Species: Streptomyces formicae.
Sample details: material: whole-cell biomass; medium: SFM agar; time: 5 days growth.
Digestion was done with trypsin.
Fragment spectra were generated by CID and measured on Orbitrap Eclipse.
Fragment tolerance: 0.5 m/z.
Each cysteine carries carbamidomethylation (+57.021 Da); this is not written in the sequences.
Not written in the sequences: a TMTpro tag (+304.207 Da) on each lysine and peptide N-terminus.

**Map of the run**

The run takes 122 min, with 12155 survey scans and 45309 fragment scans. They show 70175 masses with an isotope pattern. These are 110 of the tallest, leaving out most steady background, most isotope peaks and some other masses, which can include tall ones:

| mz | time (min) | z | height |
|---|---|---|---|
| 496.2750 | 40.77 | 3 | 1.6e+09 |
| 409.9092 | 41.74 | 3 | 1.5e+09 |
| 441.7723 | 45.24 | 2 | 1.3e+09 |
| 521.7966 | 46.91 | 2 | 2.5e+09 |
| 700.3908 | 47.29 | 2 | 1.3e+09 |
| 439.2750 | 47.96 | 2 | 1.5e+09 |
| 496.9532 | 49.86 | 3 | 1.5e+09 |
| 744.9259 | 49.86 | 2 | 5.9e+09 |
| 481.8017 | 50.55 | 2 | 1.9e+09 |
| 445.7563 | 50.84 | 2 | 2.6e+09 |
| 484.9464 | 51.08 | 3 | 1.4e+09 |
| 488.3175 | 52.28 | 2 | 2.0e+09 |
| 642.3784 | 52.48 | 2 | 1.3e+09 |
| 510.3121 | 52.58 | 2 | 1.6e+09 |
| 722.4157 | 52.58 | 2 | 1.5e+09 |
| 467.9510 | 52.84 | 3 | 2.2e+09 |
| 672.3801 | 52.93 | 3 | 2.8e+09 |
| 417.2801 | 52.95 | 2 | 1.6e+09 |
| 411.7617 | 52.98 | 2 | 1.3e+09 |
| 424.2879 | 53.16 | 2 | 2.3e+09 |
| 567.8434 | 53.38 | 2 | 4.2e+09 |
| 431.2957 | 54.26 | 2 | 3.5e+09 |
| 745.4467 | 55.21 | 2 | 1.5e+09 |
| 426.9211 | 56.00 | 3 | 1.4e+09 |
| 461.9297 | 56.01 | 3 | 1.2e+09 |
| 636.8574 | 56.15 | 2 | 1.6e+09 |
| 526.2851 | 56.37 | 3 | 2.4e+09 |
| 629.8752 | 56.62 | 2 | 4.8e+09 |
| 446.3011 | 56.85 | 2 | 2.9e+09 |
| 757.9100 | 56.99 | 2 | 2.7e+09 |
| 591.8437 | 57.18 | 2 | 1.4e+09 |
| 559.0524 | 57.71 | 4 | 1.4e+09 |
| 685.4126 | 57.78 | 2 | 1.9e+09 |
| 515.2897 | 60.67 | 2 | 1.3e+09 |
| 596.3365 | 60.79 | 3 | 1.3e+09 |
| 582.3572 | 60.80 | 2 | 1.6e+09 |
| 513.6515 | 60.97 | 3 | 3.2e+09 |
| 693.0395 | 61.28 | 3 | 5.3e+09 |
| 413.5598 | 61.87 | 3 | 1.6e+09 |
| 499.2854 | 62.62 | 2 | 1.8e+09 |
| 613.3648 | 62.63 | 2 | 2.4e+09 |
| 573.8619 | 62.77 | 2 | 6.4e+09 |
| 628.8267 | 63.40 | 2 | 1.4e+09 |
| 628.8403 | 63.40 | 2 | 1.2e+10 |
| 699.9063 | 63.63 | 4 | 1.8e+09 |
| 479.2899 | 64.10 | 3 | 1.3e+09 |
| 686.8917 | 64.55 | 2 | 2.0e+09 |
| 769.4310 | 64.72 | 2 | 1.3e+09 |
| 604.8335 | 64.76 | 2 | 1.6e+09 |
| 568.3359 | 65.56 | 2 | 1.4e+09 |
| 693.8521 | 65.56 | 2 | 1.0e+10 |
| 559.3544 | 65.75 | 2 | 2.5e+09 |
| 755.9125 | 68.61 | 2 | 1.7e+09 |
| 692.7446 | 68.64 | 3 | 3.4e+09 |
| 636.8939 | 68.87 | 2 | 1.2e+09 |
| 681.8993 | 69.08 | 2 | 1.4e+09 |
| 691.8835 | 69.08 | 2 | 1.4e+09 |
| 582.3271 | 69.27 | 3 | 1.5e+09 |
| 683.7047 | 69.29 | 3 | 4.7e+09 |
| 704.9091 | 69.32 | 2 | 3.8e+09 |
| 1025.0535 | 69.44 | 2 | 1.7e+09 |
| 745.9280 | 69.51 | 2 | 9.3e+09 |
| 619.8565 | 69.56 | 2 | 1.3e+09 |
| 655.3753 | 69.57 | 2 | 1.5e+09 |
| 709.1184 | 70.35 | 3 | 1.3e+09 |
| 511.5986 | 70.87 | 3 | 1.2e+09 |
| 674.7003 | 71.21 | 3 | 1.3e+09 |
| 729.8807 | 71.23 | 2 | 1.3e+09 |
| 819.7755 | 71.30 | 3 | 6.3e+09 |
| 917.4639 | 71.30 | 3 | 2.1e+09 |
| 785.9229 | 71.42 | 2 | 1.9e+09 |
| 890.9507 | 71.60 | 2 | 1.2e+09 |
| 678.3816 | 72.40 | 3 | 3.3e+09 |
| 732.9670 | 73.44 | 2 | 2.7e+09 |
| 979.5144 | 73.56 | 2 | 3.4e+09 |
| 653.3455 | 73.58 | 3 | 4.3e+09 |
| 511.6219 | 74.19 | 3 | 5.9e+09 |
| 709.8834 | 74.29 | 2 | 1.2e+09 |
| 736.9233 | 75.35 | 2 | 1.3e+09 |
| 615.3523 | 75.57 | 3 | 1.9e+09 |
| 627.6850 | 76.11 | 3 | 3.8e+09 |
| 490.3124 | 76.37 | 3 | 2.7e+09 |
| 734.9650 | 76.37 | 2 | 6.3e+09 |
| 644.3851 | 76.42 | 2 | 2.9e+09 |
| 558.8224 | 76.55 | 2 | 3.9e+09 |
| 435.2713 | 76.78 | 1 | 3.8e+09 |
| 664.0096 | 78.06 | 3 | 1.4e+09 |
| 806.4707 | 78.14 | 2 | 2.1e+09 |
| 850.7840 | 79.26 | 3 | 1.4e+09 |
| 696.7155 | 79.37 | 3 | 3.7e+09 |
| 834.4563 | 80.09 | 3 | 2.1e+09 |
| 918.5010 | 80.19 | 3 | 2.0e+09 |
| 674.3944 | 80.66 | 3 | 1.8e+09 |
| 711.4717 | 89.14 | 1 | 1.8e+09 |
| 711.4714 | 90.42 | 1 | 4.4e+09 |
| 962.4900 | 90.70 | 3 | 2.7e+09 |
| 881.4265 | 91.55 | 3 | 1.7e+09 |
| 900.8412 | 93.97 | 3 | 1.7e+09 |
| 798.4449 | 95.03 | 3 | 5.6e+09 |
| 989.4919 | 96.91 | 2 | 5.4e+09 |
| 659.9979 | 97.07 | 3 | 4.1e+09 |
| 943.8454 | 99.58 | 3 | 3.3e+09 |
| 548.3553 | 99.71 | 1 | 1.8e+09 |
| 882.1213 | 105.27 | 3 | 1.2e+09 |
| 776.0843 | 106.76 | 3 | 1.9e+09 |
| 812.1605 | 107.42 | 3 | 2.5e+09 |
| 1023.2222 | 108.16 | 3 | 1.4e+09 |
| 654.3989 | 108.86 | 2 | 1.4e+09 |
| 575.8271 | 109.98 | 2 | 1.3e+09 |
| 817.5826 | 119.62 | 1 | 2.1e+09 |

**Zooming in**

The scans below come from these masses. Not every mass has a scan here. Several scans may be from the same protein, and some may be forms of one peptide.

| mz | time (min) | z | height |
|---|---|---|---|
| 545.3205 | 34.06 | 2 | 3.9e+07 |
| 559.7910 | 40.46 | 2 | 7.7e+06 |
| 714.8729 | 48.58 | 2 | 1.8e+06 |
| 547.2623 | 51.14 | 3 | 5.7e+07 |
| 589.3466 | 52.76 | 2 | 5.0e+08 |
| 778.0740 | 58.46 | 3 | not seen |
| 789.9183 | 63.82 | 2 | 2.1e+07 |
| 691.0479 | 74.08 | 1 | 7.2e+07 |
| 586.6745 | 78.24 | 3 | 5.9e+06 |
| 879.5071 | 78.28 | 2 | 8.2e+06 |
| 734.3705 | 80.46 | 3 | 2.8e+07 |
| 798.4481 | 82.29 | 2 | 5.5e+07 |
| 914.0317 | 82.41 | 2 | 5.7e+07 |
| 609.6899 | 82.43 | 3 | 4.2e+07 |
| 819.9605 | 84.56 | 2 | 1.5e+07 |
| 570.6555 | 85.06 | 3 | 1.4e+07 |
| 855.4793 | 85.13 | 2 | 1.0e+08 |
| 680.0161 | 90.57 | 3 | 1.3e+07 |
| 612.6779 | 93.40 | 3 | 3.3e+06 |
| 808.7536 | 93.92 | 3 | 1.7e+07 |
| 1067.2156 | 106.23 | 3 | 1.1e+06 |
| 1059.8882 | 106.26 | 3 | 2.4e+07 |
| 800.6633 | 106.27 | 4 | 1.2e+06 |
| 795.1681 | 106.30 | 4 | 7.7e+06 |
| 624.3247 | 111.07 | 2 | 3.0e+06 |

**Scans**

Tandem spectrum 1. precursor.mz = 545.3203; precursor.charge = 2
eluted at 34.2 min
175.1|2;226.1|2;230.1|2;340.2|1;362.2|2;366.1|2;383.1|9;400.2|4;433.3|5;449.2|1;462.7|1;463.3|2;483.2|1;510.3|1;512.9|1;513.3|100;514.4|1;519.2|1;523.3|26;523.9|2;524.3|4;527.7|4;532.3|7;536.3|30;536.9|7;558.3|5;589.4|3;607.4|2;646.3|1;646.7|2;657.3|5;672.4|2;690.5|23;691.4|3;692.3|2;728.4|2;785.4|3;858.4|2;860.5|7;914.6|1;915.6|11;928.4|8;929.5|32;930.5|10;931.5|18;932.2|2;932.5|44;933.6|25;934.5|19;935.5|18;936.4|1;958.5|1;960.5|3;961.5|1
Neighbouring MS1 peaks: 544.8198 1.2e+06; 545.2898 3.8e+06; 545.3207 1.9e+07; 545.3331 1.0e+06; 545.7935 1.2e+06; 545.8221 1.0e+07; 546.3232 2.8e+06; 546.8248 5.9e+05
Explained peaks: 175.1 (y1), 383.1 (y3-NH3), 400.2 (y3), 433.3 (b2), 532.3 (b3), 536.3 (parent-H2O++), 558.3 (y5), 589.4 (b4), 657.3 (y6), 690.5 (b5), 691.4 (b5 iso1), 728.4 (y7), 915.6 (b7)
Proposed sequence: GAVGTPQR
Confidence in the match: secure, 99%
Protein: Vitamin B12-dependent ribonucleotide reductase (KY5_5933, A0A291QGW1)

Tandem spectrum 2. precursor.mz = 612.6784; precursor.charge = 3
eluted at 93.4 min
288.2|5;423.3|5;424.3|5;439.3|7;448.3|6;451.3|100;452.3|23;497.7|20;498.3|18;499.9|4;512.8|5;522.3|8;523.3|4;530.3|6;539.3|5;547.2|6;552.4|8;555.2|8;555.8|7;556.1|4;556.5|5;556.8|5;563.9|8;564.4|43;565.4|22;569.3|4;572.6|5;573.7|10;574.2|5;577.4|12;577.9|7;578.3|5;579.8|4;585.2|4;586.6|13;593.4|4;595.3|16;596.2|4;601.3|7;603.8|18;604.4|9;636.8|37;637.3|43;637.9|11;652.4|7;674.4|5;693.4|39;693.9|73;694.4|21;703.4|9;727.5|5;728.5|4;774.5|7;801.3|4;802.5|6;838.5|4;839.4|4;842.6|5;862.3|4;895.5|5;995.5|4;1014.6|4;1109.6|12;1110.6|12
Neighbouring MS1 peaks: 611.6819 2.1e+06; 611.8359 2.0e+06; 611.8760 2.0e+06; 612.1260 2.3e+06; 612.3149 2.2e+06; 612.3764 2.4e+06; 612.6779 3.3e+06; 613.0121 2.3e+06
Explained peaks: 448.3 (b5++), 451.3 (y1), 497.7 (b6++), 499.9 (y6++), 564.4 (y2), 565.4 (y2 iso1), 636.8 (b8++), 652.4 (b3), 693.4 (b9++ or y9++), 727.5 (y3), 838.5 (b4), 842.6 (y4), 895.5 (b5), 1109.6 (b7)
Proposed sequence: FAEWGVDYLK
Confidence in the match: secure, 99%
Protein: Alpha-galactosidase (KY5_0888, A0A291Q335)

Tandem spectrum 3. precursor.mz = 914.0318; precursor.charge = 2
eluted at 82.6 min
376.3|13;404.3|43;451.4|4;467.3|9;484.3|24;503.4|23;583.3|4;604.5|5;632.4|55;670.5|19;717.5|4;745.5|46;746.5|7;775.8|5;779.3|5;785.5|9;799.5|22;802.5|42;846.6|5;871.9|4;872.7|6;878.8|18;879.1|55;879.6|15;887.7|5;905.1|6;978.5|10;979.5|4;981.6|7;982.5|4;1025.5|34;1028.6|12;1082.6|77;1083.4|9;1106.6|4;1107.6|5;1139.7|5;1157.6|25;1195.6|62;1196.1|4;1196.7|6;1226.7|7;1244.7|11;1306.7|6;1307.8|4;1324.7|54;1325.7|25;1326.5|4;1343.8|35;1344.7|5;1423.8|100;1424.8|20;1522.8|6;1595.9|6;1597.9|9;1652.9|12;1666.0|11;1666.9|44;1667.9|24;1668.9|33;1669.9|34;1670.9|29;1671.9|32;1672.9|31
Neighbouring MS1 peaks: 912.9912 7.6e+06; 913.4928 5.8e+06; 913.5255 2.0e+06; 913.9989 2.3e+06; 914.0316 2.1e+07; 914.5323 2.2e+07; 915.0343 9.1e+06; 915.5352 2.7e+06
Explained peaks: 376.3 (a1), 404.3 (b1), 467.3 (y4-NH3), 484.3 (y4), 503.4 (b2), 583.3 (y5), 604.5 (a3), 632.4 (b3), 670.5 (y6), 717.5 (a4), 745.5 (b4), 746.5 (b4 iso1), 785.5 (b5-NH3), 799.5 (y7), 802.5 (b5), 905.1 (parent-H2O++), 1025.5 (y9), 1028.6 (b7), 1082.6 (y10), 1083.4 (y10 iso1), 1139.7 (b8-H2O), 1157.6 (b8), 1195.6 (y11), 1226.7 (b9-H2O), 1244.7 (b9), 1306.7 (y12-H2O), 1324.7 (y12), 1325.7 (y12 iso1), 1343.8 (b10), 1344.7 (b10 iso1), 1423.8 (y13), 1424.8 (y13 iso1), 1522.8 (b12-NH3), 1652.9 (b13)
Proposed sequence: VVELGPEESVPVLR
Confidence in the match: secure, 99%
Protein: Nitroreductase family deazaflavin-dependent oxidoreductase (KY5_7323, A0A291QKW9)

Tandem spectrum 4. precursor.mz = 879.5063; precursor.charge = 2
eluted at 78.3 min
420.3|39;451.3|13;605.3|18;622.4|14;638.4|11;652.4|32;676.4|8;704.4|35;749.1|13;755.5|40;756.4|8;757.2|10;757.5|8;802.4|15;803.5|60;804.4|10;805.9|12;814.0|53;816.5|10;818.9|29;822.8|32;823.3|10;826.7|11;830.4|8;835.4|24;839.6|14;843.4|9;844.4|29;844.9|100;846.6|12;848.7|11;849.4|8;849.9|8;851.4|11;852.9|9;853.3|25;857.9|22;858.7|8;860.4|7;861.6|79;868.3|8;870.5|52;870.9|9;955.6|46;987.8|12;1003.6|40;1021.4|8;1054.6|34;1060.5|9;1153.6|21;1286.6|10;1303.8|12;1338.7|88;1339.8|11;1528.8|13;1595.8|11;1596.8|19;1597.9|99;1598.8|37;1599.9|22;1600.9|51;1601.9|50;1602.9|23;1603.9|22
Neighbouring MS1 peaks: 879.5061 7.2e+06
Explained peaks: 420.3 (b1), 605.3 (b3), 652.4 (b10++), 676.4 (a4), 704.4 (b4), 755.5 (y7), 756.4 (y7 iso1), 803.5 (b5), 804.4 (b5 iso1), 814.0 (b13++), 846.6 (a6), 870.5 (parent-H2O++), 955.6 (y9), 1003.6 (b7), 1054.6 (y10), 1153.6 (y11), 1303.8 (b10), 1338.7 (y13), 1339.8 (y13 iso1)
Proposed sequence: DGQVVAESGRPLLL
Confidence in the match: secure, 99%
Protein: DUF427 domain-containing protein (KY5_5648c, A0A291QGM4)

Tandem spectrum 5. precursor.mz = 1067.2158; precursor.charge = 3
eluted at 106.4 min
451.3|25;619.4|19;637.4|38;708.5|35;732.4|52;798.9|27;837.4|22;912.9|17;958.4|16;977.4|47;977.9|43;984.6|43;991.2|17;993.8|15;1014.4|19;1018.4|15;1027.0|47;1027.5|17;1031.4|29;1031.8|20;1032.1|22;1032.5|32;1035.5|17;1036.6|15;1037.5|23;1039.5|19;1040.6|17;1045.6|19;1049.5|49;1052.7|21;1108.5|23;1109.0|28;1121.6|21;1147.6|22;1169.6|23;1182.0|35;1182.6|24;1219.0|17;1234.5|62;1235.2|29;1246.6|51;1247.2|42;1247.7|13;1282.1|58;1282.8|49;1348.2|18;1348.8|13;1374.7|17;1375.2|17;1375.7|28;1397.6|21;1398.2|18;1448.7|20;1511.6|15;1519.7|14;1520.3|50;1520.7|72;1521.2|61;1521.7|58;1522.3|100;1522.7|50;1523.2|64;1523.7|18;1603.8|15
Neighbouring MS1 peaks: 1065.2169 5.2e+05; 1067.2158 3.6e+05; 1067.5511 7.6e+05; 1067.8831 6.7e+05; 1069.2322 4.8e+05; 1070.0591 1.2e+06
Explained peaks: 451.3 (y1), 619.4 (b3), 637.4 (y2), 708.5 (y3), 732.4 (b4), 837.4 (y4 or b13++), 912.9 (b14++), 958.4 (b6), 977.4 (b15++), 984.6 (y5), 1027.0 (b16++), 1035.5 (y14++), 1109.0 (b17++), 1121.6 (y16++), 1147.6 (y6), 1182.0 (b18++), 1234.5 (y18++), 1246.6 (y7 or b19++), 1282.1 (b20++), 1348.2 (y20++), 1375.2 (b21++), 1375.7 (y8), 1397.6 (y21++)
Proposed sequence: TVNLPETATVEDVEEVYFEAWK with a sodium ion in place of a proton (+21.982 Da) (unlocalised)
Confidence in the match: probable, 90%
Protein: Vitamin B12-dependent ribonucleotide reductase (KY5_5933, A0A291QGW1)

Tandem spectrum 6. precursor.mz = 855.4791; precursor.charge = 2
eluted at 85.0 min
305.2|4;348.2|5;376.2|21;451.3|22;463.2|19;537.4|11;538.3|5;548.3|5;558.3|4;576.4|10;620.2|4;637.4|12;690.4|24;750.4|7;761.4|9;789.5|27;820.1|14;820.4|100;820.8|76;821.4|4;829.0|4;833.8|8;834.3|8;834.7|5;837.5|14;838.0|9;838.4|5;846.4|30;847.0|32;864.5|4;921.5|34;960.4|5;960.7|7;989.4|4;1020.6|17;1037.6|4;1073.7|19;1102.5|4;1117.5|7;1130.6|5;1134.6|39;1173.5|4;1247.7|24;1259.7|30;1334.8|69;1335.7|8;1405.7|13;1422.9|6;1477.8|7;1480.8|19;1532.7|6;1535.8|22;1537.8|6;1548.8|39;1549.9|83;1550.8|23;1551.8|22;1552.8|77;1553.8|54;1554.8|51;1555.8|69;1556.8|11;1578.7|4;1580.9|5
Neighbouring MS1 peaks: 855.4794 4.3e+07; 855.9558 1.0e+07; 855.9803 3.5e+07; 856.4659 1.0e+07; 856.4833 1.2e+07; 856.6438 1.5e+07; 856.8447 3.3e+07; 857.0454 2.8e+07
Explained peaks: 348.2 (a1), 376.2 (b1), 451.3 (y3), 463.2 (b2), 548.3 (a3), 558.3 (b3-H2O), 576.4 (b3), 637.4 (y5), 690.4 (b4), 750.4 (y6), 761.4 (a5), 789.5 (b5), 847.0 (parent-H2O++), 864.5 (y7), 921.5 (y8), 960.7 (b7), 1020.6 (y9), 1073.7 (b8), 1117.5 (y10-NH3), 1130.6 (b9), 1134.6 (y10), 1247.7 (y11), 1259.7 (b10), 1334.8 (y12), 1335.7 (y12 iso1), 1405.7 (b11-NH3), 1422.9 (b11), 1535.8 (b12)
Proposed sequence: ASLNVGNLGEYLR
Confidence in the match: secure, 99%
Protein: Transcriptional regulator, XRE family (KY5_3755c, A0A291QBD1)

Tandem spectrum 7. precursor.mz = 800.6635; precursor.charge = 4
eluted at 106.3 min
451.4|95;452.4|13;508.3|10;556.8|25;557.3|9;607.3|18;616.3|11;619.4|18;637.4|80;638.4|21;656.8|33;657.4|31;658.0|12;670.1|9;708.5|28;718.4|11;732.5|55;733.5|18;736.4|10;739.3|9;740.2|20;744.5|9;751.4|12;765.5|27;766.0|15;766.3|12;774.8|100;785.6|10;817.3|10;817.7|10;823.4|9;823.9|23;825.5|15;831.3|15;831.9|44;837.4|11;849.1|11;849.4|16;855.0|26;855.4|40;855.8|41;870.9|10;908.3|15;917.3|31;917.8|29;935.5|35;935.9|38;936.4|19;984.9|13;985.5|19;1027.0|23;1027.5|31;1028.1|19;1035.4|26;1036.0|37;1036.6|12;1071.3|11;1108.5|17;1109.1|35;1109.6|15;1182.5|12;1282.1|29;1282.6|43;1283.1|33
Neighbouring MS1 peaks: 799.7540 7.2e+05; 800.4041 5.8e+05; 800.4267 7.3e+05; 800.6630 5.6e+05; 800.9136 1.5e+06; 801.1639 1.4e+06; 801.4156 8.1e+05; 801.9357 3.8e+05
Same neutral mass as scan 5, in a different charge state and at about the same time. Recurring here: that scan's b3, b4, b17++, b18++, y1, y2, y3 and y14++.
Explained peaks: 451.4 (y1), 452.4 (y1 iso1), 619.4 (b3), 637.4 (y2), 638.4 (y2 iso1), 708.5 (y3), 732.5 (b4), 733.5 (b4 iso1), 837.4 (y4), 870.9 (y11++), 935.9 (y12++), 985.5 (y13++), 1027.5 (b16++), 1036.0 (y14++), 1071.3 (y15++), 1108.5 (b17++), 1182.5 (b18++), 1282.6 (b20++)
Proposed sequence: TVNLPETATVEDVEEVYFEAWK, carrying a sodium ion in place of a proton (+21.982 Da) at an undetermined site
Confidence in the match: probable, 90%
Protein: Vitamin B12-dependent ribonucleotide reductase (KY5_5933, A0A291QGW1)

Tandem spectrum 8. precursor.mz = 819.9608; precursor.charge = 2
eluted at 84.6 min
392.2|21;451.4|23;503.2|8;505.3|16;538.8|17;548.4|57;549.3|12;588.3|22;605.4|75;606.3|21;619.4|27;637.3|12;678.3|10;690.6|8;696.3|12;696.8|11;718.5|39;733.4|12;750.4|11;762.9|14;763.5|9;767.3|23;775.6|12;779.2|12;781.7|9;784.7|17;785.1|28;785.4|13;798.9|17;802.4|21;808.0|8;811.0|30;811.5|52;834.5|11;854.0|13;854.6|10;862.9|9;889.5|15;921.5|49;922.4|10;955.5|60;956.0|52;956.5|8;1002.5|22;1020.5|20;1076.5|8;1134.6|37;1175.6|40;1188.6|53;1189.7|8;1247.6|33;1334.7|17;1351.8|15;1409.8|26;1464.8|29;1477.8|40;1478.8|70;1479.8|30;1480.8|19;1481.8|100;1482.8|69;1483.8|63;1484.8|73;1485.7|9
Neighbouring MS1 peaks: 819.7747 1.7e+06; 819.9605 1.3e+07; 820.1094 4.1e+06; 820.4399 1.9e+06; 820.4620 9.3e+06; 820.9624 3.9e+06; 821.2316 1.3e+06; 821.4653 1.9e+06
Against scan 6, the neutral mass is about 71.04 Da lighter. The peaks in common include scan 6's y3, y5, y6, y8, y9, y10 and y11. Moved by the same mass: that scan's b2 to 392.2 (b1 here), b3 to 505.3 (b2 here), b4 to 619.4 (b3 here), b5 to 718.5 (b4 here), b7 to 889.5 (b6 here).
Explained peaks: 392.2 (b1), 451.4 (y3), 505.3 (b2), 619.4 (b3), 637.3 (y5), 690.6 (a4), 718.5 (b4), 733.4 (y6-NH3), 750.4 (y6), 775.6 (b5), 811.0 (parent-H2O++), 889.5 (b6), 921.5 (y8), 922.4 (y8 iso1), 1002.5 (b7 or y9-H2O), 1020.5 (y9), 1134.6 (y10), 1188.6 (b9), 1189.7 (b9 iso1), 1247.6 (y11), 1334.7 (b10-NH3), 1351.8 (b10), 1464.8 (b11)
Proposed sequence: SLNVGNLGEYLR
Confidence in the match: secure, 99%
Protein: Transcriptional regulator, XRE family (KY5_3755c, A0A291QBD1)

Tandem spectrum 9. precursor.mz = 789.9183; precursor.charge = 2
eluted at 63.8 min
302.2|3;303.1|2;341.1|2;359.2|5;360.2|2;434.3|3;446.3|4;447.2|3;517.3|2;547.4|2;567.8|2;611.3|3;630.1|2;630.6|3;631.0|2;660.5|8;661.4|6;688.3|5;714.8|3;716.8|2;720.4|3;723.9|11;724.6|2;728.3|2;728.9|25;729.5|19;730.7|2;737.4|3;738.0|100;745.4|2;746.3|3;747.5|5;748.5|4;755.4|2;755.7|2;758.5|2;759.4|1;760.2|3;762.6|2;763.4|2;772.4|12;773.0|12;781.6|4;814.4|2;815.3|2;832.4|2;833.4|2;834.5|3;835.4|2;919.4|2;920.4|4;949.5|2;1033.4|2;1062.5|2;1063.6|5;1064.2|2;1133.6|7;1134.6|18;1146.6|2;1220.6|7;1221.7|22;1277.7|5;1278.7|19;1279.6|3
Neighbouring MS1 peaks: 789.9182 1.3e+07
Explained peaks: 302.2 (y3), 341.1 (y4-H2O), 359.2 (y4), 434.3 (b1), 446.3 (y5), 517.3 (y6), 547.4 (b2), 660.5 (b3), 688.3 (y8), 728.3 (y9-NH3), 729.5 (b4-H2O), 730.7 (b4-H2O iso1), 745.4 (y9), 747.5 (b4), 834.5 (b5), 919.4 (y11), 1062.5 (b8), 1133.6 (b9), 1220.6 (b10), 1277.7 (b11)
Proposed sequence: ELLSSGGNASGPVS
Confidence in the match: secure, 99%
Protein: Vitamin B12-dependent ribonucleotide reductase (KY5_5933, A0A291QGW1)

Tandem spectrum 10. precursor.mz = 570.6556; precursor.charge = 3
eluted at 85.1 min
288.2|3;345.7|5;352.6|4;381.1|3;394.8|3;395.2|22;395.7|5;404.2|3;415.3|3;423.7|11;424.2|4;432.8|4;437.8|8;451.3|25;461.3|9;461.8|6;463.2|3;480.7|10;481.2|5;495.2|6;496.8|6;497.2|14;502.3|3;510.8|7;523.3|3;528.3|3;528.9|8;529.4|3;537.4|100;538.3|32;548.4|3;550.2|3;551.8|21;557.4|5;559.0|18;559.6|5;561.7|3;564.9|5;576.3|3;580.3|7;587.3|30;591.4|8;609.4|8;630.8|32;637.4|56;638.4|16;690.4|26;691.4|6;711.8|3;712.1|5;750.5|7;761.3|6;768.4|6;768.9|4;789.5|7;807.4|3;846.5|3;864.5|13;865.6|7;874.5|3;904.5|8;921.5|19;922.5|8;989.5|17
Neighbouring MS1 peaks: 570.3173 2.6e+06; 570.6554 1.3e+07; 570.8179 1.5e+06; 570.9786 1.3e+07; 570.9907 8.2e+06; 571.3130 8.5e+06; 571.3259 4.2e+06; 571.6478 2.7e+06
The same neutral mass as scan 6, at another charge and at about the same time. Recurring here: that scan's b3, b4, b5, y3, y5, y6, y7 and y8.
Explained peaks: 288.2 (y2), 395.2 (b5++), 423.7 (b6++ or y7-H2O++), 432.8 (y7++), 451.3 (y3), 461.3 (y8++), 463.2 (b2), 480.7 (b7++), 510.8 (y9++), 537.4 (b8++), 548.4 (a3), 559.0 (y10-H2O++), 576.3 (b3), 580.3 (y4), 630.8 (b10++), 637.4 (y5), 638.4 (y5 iso1), 690.4 (b4), 691.4 (b4 iso1), 750.5 (y6), 789.5 (b5), 846.5 (b6), 864.5 (y7), 865.6 (y7 iso1), 921.5 (y8), 922.5 (y8 iso1)
Proposed sequence: ASLNVGNLGEYLR
Confidence in the match: secure, 99%
Protein: Transcriptional regulator, XRE family (KY5_3755c, A0A291QBD1)

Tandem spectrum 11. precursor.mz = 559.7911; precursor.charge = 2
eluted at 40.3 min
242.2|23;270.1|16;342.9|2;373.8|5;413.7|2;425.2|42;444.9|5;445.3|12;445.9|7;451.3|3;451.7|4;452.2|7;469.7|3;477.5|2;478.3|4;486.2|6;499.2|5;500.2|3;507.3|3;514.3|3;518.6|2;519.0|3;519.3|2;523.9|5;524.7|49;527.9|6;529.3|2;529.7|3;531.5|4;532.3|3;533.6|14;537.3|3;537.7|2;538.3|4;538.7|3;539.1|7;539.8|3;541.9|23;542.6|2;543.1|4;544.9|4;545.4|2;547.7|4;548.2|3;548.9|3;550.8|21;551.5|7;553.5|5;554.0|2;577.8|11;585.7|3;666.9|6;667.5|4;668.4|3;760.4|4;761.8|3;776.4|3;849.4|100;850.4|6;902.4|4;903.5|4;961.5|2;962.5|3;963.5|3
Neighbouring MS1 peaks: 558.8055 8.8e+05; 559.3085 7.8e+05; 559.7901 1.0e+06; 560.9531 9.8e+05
Explained peaks: none made
Proposed sequence: no confident match

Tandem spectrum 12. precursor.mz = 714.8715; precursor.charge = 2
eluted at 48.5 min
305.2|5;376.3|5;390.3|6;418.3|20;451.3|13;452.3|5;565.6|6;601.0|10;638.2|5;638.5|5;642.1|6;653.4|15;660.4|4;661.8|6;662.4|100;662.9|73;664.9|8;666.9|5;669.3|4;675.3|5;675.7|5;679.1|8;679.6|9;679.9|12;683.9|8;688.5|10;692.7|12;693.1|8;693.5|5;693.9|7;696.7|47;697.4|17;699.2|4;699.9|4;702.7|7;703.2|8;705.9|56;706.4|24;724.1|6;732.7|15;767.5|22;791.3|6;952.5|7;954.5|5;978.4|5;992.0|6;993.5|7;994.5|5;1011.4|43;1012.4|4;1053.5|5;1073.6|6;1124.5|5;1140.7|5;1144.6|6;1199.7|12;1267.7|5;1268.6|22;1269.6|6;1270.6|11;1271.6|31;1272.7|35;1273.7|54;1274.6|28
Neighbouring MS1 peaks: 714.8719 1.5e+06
Explained peaks: 376.3 (y4), 390.3 (a1), 418.3 (b1), 638.5 (b3), 662.4 (y8), 705.9 (parent-H2O++), 767.5 (b4), 791.3 (y9), 952.5 (b7), 954.5 (y10), 993.5 (y11-H2O), 1011.4 (y11), 1012.4 (y11 iso1), 1053.5 (b8), 1140.7 (b9)
Proposed sequence: LGYEGGATSGGR
Confidence in the match: secure, 99%
Protein: Chaperone protein HscA (KY5_6293c, A0A291QHW6)

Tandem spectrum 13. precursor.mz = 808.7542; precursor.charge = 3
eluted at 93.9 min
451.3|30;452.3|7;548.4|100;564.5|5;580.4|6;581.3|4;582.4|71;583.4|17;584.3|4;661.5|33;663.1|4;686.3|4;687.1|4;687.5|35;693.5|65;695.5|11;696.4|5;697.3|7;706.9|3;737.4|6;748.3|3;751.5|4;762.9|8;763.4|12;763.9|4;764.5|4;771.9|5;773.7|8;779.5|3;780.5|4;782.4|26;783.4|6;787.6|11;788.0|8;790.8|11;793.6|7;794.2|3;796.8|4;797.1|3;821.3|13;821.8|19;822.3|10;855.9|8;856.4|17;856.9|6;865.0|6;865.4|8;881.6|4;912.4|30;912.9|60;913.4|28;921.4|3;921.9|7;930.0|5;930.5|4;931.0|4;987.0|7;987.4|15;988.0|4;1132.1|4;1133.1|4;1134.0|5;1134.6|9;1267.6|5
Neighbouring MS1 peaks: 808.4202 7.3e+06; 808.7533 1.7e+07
Explained peaks: 451.3 (y1), 452.3 (y1 iso1), 582.4 (y2), 583.4 (y2 iso1), 661.5 (b4-H2O), 695.5 (y3), 696.4 (y3 iso1), 762.9 (b12-H2O++), 771.9 (b12++), 782.4 (y4), 783.4 (y4 iso1), 821.8 (b13++), 856.4 (b14-H2O++ or b14-NH3++), 881.6 (y5), 912.4 (b15-H2O++), 930.5 (y14++), 987.4 (b16++), 1267.6 (b9)
Proposed sequence: TTGDISDSWGSMVSIMK at M+1
Confidence in the match: probable, 90%
Protein: Alpha-galactosidase (KY5_0888, A0A291Q335)

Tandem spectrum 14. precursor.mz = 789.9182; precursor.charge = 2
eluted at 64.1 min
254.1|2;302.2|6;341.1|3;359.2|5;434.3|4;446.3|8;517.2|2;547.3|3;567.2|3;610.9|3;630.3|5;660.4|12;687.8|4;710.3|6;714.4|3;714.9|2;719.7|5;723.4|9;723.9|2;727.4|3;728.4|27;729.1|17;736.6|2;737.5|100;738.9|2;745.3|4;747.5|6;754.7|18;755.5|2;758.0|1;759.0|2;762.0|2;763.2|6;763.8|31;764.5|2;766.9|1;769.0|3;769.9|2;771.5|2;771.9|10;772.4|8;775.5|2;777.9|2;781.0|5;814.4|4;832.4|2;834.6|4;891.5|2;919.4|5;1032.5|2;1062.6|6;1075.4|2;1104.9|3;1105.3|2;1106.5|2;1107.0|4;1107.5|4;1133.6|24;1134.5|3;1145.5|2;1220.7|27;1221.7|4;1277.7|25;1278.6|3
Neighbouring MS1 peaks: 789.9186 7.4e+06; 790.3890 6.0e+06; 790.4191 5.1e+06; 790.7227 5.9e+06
The same precursor as scan 9 and at about the same time. Recurring here: scan 9's b10, b11, y3, y4, y5, y6, y9 and y11.
Explained peaks: 302.2 (y3), 341.1 (y4-H2O), 359.2 (y4), 434.3 (b1), 446.3 (y5), 517.2 (y6), 547.3 (b2), 660.4 (b3), 727.4 (y9-H2O), 745.3 (y9), 747.5 (b4), 781.0 (parent-H2O++), 814.4 (y10-H2O), 832.4 (y10), 834.6 (b5), 891.5 (b6), 919.4 (y11), 1062.6 (b8), 1133.6 (b9), 1134.5 (b9 iso1), 1220.7 (b10), 1221.7 (b10 iso1), 1277.7 (b11), 1278.6 (b11 iso1)
Proposed sequence: ELLSSGGNASGPVS
Confidence in the match: secure, 99%
Protein: Vitamin B12-dependent ribonucleotide reductase (KY5_5933, A0A291QGW1)

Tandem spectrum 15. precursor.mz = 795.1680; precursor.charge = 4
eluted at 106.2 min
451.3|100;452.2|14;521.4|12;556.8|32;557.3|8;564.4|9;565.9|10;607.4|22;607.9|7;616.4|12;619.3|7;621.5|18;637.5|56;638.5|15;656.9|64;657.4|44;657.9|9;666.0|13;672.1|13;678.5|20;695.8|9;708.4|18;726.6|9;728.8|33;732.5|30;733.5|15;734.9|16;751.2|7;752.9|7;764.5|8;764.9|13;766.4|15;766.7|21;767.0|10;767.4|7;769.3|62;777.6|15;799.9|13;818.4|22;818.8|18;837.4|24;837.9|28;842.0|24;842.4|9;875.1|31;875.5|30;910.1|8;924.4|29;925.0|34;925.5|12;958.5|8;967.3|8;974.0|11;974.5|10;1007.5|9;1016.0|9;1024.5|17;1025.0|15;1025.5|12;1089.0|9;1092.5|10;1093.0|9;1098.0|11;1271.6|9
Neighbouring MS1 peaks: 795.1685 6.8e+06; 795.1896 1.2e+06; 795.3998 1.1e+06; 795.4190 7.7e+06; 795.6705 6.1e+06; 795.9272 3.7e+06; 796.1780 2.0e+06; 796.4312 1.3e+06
Against scan 7, the neutral mass is about 21.98 Da lighter. Shared peaks include that scan's b3, b4, y1, y2, y3 and y4. Moved by the same mass, divided by the ion's charge: scan 7's b17++ to 1098.0, y12++ to 924.4, y14++ to 1024.5.
Explained peaks: 451.3 (y1), 452.2 (y1 iso1), 619.3 (b3), 637.5 (y2), 638.5 (y2 iso1), 708.4 (y3), 732.5 (b4), 733.5 (b4 iso1), 752.9 (y9++), 837.4 (y4), 924.4 (y12++), 958.5 (b6), 974.0 (y13++), 1024.5 (y14++), 1098.0 (b17++)
Proposed sequence: TVNLPETATVEDVEEVYFEAWK
Confidence in the match: secure, 99%
Protein: Vitamin B12-dependent ribonucleotide reductase (KY5_5933, A0A291QGW1)

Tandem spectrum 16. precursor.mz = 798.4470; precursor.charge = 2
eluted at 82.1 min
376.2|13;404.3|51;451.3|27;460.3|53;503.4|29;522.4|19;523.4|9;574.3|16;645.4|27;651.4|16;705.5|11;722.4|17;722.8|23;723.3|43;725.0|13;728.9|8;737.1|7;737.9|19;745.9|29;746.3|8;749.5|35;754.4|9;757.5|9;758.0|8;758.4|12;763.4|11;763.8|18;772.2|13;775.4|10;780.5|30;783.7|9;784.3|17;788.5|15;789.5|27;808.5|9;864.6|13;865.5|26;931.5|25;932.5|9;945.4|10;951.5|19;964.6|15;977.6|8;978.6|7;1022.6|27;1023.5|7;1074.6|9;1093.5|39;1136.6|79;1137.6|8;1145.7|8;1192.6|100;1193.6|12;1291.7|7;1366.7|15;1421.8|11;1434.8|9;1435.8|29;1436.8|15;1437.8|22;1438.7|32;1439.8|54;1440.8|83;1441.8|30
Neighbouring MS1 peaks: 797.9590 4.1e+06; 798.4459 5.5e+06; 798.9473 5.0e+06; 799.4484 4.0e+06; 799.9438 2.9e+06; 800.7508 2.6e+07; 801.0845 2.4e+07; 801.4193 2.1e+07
Explained peaks: 376.2 (a1), 404.3 (b1), 460.3 (y3), 503.4 (b2), 574.3 (b3), 645.4 (b4), 780.5 (a5), 788.5 (y7), 789.5 (parent-H2O++), 808.5 (b5), 865.5 (b6), 951.5 (y8), 964.6 (b7), 1022.6 (y9), 1023.5 (y9 iso1), 1093.5 (y10), 1136.6 (b9), 1137.6 (b9 iso1), 1192.6 (y11), 1193.6 (y11 iso1), 1421.8 (b11)
Proposed sequence: VVAAYGVGDWVR
Confidence in the match: secure, 99%
Protein: Nitroreductase family deazaflavin-dependent oxidoreductase (KY5_7323, A0A291QKW9)

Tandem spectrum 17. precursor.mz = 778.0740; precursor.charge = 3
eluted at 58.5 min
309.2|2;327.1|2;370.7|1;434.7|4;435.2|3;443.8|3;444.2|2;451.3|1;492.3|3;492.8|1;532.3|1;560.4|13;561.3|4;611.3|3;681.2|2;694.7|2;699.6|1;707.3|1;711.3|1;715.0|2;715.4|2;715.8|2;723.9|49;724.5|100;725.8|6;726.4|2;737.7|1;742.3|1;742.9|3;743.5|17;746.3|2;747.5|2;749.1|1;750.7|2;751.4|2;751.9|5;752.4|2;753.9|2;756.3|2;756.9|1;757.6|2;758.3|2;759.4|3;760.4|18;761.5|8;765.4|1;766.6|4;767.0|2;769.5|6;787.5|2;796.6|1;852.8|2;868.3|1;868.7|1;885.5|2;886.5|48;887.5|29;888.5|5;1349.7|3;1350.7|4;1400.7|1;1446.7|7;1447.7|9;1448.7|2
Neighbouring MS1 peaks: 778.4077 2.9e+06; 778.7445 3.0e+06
Explained peaks: 443.8 (b6++), 492.3 (b7++), 560.4 (b3), 561.3 (b3 iso1), 611.3 (y5), 723.9 (y14++), 724.5 (y6), 886.5 (b6), 887.5 (b6 iso1), 1349.7 (y13), 1446.7 (y14)
Proposed sequence: SPAPTQPPPASATTLDYASR
Confidence in the match: probable, 90%
Protein: Chaperone protein HscA (KY5_6293c, A0A291QHW6)

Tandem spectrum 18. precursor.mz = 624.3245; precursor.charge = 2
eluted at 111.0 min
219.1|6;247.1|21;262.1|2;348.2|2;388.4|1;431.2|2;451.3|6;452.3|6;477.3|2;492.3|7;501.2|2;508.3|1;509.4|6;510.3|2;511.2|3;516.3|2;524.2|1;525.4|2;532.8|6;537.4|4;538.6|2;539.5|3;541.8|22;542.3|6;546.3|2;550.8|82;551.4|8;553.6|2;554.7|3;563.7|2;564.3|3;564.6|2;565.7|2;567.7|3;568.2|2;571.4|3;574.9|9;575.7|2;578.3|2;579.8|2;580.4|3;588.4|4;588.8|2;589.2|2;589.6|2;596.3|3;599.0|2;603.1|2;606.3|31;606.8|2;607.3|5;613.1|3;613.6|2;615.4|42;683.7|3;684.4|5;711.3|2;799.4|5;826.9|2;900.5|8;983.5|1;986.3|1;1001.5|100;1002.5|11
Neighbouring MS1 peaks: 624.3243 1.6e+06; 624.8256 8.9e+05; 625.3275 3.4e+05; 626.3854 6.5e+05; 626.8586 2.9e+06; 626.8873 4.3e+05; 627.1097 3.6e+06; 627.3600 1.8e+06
Explained peaks: none made
Proposed sequence: no confident match

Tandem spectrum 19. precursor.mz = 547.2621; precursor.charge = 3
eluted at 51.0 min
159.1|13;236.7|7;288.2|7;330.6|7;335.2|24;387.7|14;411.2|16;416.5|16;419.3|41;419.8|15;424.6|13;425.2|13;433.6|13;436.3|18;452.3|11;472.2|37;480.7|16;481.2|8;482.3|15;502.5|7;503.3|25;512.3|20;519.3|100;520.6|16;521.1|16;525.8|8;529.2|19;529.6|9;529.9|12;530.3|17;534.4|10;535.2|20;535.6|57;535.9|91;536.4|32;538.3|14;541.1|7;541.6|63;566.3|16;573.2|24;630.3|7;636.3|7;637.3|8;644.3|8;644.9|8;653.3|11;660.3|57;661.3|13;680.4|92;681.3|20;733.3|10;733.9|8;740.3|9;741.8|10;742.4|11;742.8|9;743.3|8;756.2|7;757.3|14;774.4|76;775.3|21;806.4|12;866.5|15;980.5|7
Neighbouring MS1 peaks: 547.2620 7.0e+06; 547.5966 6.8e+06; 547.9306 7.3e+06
Explained peaks: 159.1 (immonium W), 236.7 (y3++), 330.6 (y5++), 335.2 (y2), 387.7 (y6++), 452.3 (b1), 472.2 (y3), 480.7 (y7++), 534.4 (b6++), 541.6 (parent-H2O+++), 566.3 (b2), 573.2 (y4), 644.3 (b8-H2O++), 653.3 (b8++), 660.3 (y5), 661.3 (y5 iso1), 680.4 (b3), 681.3 (b3 iso1), 733.3 (b9++), 756.2 (y6-H2O), 757.3 (y6-NH3), 774.4 (y6), 775.3 (y6 iso1), 866.5 (b4), 980.5 (b5)
Proposed sequence: FNNWNSTHCR
Confidence in the match: secure, 99%
Protein: Alpha-galactosidase (KY5_0888, A0A291Q335)

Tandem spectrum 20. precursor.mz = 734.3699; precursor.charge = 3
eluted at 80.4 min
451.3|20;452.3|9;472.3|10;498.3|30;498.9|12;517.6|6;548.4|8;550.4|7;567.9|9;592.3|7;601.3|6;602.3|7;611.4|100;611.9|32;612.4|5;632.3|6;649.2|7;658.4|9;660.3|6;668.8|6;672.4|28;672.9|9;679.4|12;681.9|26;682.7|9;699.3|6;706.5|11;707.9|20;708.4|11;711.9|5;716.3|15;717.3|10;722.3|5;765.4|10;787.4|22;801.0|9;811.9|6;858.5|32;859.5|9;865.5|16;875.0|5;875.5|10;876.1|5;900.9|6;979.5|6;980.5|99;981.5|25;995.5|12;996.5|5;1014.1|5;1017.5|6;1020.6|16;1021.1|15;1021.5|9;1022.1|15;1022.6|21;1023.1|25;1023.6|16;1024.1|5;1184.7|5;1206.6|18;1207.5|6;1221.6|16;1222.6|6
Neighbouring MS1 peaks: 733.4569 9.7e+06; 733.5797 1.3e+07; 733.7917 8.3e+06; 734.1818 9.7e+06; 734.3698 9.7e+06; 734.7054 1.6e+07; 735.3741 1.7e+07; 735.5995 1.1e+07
Explained peaks: 472.3 (y4), 498.3 (y9++), 550.4 (a2), 601.3 (y5), 602.3 (y11-H2O++), 611.4 (y11++), 668.8 (y12++), 672.4 (y6 or b8++), 679.4 (b3), 707.9 (b9++), 765.4 (b10++), 787.4 (y7), 801.0 (b11++), 858.5 (y8), 859.5 (y8 iso1), 865.5 (b4), 900.9 (b13++), 980.5 (b5), 981.5 (b5 iso1), 995.5 (y9), 996.5 (y9 iso1), 1014.1 (b15++), 1206.6 (b7), 1207.5 (b7 iso1), 1221.6 (y11), 1222.6 (y11 iso1)
Proposed sequence: CLTWDPEHADAEALLR
Confidence in the match: secure, 99%
Protein: Chaperone protein HscA (KY5_6293c, A0A291QHW6)

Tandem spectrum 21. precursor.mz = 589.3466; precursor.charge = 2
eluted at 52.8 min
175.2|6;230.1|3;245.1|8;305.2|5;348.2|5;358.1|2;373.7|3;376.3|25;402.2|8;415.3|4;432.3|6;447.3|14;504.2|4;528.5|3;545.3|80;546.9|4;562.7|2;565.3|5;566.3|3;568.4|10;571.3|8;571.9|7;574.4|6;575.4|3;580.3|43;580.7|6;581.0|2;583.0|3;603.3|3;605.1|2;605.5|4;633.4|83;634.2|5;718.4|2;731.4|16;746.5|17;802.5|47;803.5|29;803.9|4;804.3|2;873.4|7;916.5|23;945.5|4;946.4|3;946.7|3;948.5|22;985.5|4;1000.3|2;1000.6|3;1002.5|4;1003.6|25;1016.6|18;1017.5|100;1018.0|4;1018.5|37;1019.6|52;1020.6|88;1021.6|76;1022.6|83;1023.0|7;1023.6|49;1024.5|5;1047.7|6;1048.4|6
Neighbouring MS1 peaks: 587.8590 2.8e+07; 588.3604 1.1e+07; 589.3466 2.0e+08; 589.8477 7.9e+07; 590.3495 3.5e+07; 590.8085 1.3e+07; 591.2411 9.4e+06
Explained peaks: 175.2 (y1), 245.1 (y2-NH3), 348.2 (a1), 376.3 (b1), 415.3 (y4-NH3), 432.3 (y4), 447.3 (b2), 545.3 (y5), 580.3 (parent-H2O++), 633.4 (b4), 718.4 (a5), 731.4 (y7), 746.5 (b5), 802.5 (y8), 916.5 (b7), 985.5 (b8-H2O), 1003.6 (b8)
Proposed sequence: AAGEIGLSR
Confidence in the match: secure, 99%
Protein: Nitroreductase family deazaflavin-dependent oxidoreductase (KY5_7323, A0A291QKW9)

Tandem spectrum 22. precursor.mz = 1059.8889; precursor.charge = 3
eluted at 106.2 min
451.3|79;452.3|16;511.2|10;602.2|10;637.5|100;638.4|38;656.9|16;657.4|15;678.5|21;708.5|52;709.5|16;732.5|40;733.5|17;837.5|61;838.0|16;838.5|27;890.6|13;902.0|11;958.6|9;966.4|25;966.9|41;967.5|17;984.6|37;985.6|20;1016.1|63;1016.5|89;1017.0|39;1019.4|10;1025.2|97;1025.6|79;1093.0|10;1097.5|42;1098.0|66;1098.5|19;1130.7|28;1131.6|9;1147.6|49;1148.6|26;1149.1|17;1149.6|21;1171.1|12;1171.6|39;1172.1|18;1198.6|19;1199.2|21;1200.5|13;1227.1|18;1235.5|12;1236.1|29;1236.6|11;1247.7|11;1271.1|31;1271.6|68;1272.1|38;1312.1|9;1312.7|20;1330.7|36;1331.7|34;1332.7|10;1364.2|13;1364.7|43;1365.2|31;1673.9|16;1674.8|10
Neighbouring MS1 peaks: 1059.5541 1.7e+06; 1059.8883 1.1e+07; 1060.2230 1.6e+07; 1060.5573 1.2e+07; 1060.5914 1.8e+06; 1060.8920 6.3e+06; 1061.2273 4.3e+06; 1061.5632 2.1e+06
Same neutral mass as scan 15, at another charge and at about the same time. The peaks in common include scan 15's b4, b6, b17++, y1, y2, y3 and y4.
Explained peaks: 451.3 (y1), 452.3 (y1 iso1), 637.5 (y2), 638.4 (y2 iso1), 708.5 (y3), 709.5 (y3 iso1), 732.5 (b4), 733.5 (b4 iso1), 837.5 (y4), 902.0 (b14++), 958.6 (b6), 966.9 (b15++), 984.6 (y5), 985.6 (y5 iso1), 1016.1 (b16++), 1098.0 (b17++), 1130.7 (b8), 1131.6 (b8 iso1), 1147.6 (y6), 1148.6 (y6 iso1), 1171.1 (b18++), 1236.1 (b19++), 1271.6 (b20++), 1330.7 (b10), 1331.7 (b10 iso1), 1364.2 (b21++), 1673.9 (b13), 1674.8 (b13 iso1)
Proposed sequence: TVNLPETATVEDVEEVYFEAWK
Confidence in the match: secure, 99%
Protein: Vitamin B12-dependent ribonucleotide reductase (KY5_5933, A0A291QGW1)

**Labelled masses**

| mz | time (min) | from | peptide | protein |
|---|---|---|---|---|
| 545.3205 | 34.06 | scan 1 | GAVGTPQR | Vitamin B12-dependent ribonucleotide reductase (A0A291QGW1) |
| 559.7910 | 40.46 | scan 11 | unlabelled | - |
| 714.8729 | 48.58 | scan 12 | LGYEGGATSGGR | Chaperone protein HscA (A0A291QHW6) |
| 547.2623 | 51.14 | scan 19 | FNNWNSTHCR | Alpha-galactosidase (A0A291Q335) |
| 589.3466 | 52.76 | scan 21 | AAGEIGLSR | Nitroreductase family deazaflavin-dependent oxidoreductase (A0A291QKW9) |
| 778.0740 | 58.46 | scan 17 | SPAPTQPPPASATTLDYASR | Chaperone protein HscA (A0A291QHW6) |
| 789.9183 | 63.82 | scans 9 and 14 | ELLSSGGNASGPVS | Vitamin B12-dependent ribonucleotide reductase (A0A291QGW1) |
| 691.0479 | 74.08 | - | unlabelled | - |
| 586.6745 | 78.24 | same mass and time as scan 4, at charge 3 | DGQVVAESGRPLLL | DUF427 domain-containing protein (A0A291QGM4) |
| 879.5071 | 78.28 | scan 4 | DGQVVAESGRPLLL | DUF427 domain-containing protein (A0A291QGM4) |
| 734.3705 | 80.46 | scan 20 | CLTWDPEHADAEALLR | Chaperone protein HscA (A0A291QHW6) |
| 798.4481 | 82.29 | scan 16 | VVAAYGVGDWVR | Nitroreductase family deazaflavin-dependent oxidoreductase (A0A291QKW9) |
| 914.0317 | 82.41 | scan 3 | VVELGPEESVPVLR | Nitroreductase family deazaflavin-dependent oxidoreductase (A0A291QKW9) |
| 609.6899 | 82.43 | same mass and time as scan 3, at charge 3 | VVELGPEESVPVLR | Nitroreductase family deazaflavin-dependent oxidoreductase (A0A291QKW9) |
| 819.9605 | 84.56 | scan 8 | SLNVGNLGEYLR | Transcriptional regulator, XRE family (A0A291QBD1) |
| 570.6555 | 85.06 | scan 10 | ASLNVGNLGEYLR | Transcriptional regulator, XRE family (A0A291QBD1) |
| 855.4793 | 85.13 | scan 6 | ASLNVGNLGEYLR | Transcriptional regulator, XRE family (A0A291QBD1) |
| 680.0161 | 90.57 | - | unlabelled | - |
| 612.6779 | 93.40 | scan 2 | FAEWGVDYLK | Alpha-galactosidase (A0A291Q335) |
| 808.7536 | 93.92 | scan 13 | TTGDISDSWGSMVSIMK at M+1 | Alpha-galactosidase (A0A291Q335) |
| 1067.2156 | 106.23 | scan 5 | TVNLPETATVEDVEEVYFEAWK + a sodium ion in place of a proton (+21.982 Da) (site open) | Vitamin B12-dependent ribonucleotide reductase (A0A291QGW1) |
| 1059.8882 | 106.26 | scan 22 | TVNLPETATVEDVEEVYFEAWK | Vitamin B12-dependent ribonucleotide reductase (A0A291QGW1) |
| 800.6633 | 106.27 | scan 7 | TVNLPETATVEDVEEVYFEAWK and a sodium ion in place of a proton (+21.982 Da), position not fixed by the fragments | Vitamin B12-dependent ribonucleotide reductase (A0A291QGW1) |
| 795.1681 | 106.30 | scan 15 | TVNLPETATVEDVEEVYFEAWK | Vitamin B12-dependent ribonucleotide reductase (A0A291QGW1) |
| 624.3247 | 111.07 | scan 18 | unlabelled | - |

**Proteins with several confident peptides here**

- Scans 1, 5, 7, 9, 14, 15 and 22: 3 peptides of Vitamin B12-dependent ribonucleotide reductase (KY5_5933, A0A291QGW1). These scans cover residues 85-92, 201-214 and 667-688 of its 963 residues.
- Scans 2, 13 and 19: 3 peptides of Alpha-galactosidase (KY5_0888, A0A291Q335). These scans cover residues 73-82, 182-191 and 249-265 of its 694 residues.
- Scans 3, 16 and 21: 3 peptides of Nitroreductase family deazaflavin-dependent oxidoreductase (KY5_7323, A0A291QKW9). These scans cover residues 60-71, 75-83 and 92-105 of its 145 residues.
- Scans 6, 8 and 10: 2 peptides of Transcriptional regulator, XRE family (KY5_3755c, A0A291QBD1). These scans cover residues 2-14 of its 155 residues.
- Scans 12, 17 and 20: 3 peptides of Chaperone protein HscA (KY5_6293c, A0A291QHW6). These scans cover residues 185-196, 508-527 and 637-652 of its 669 residues.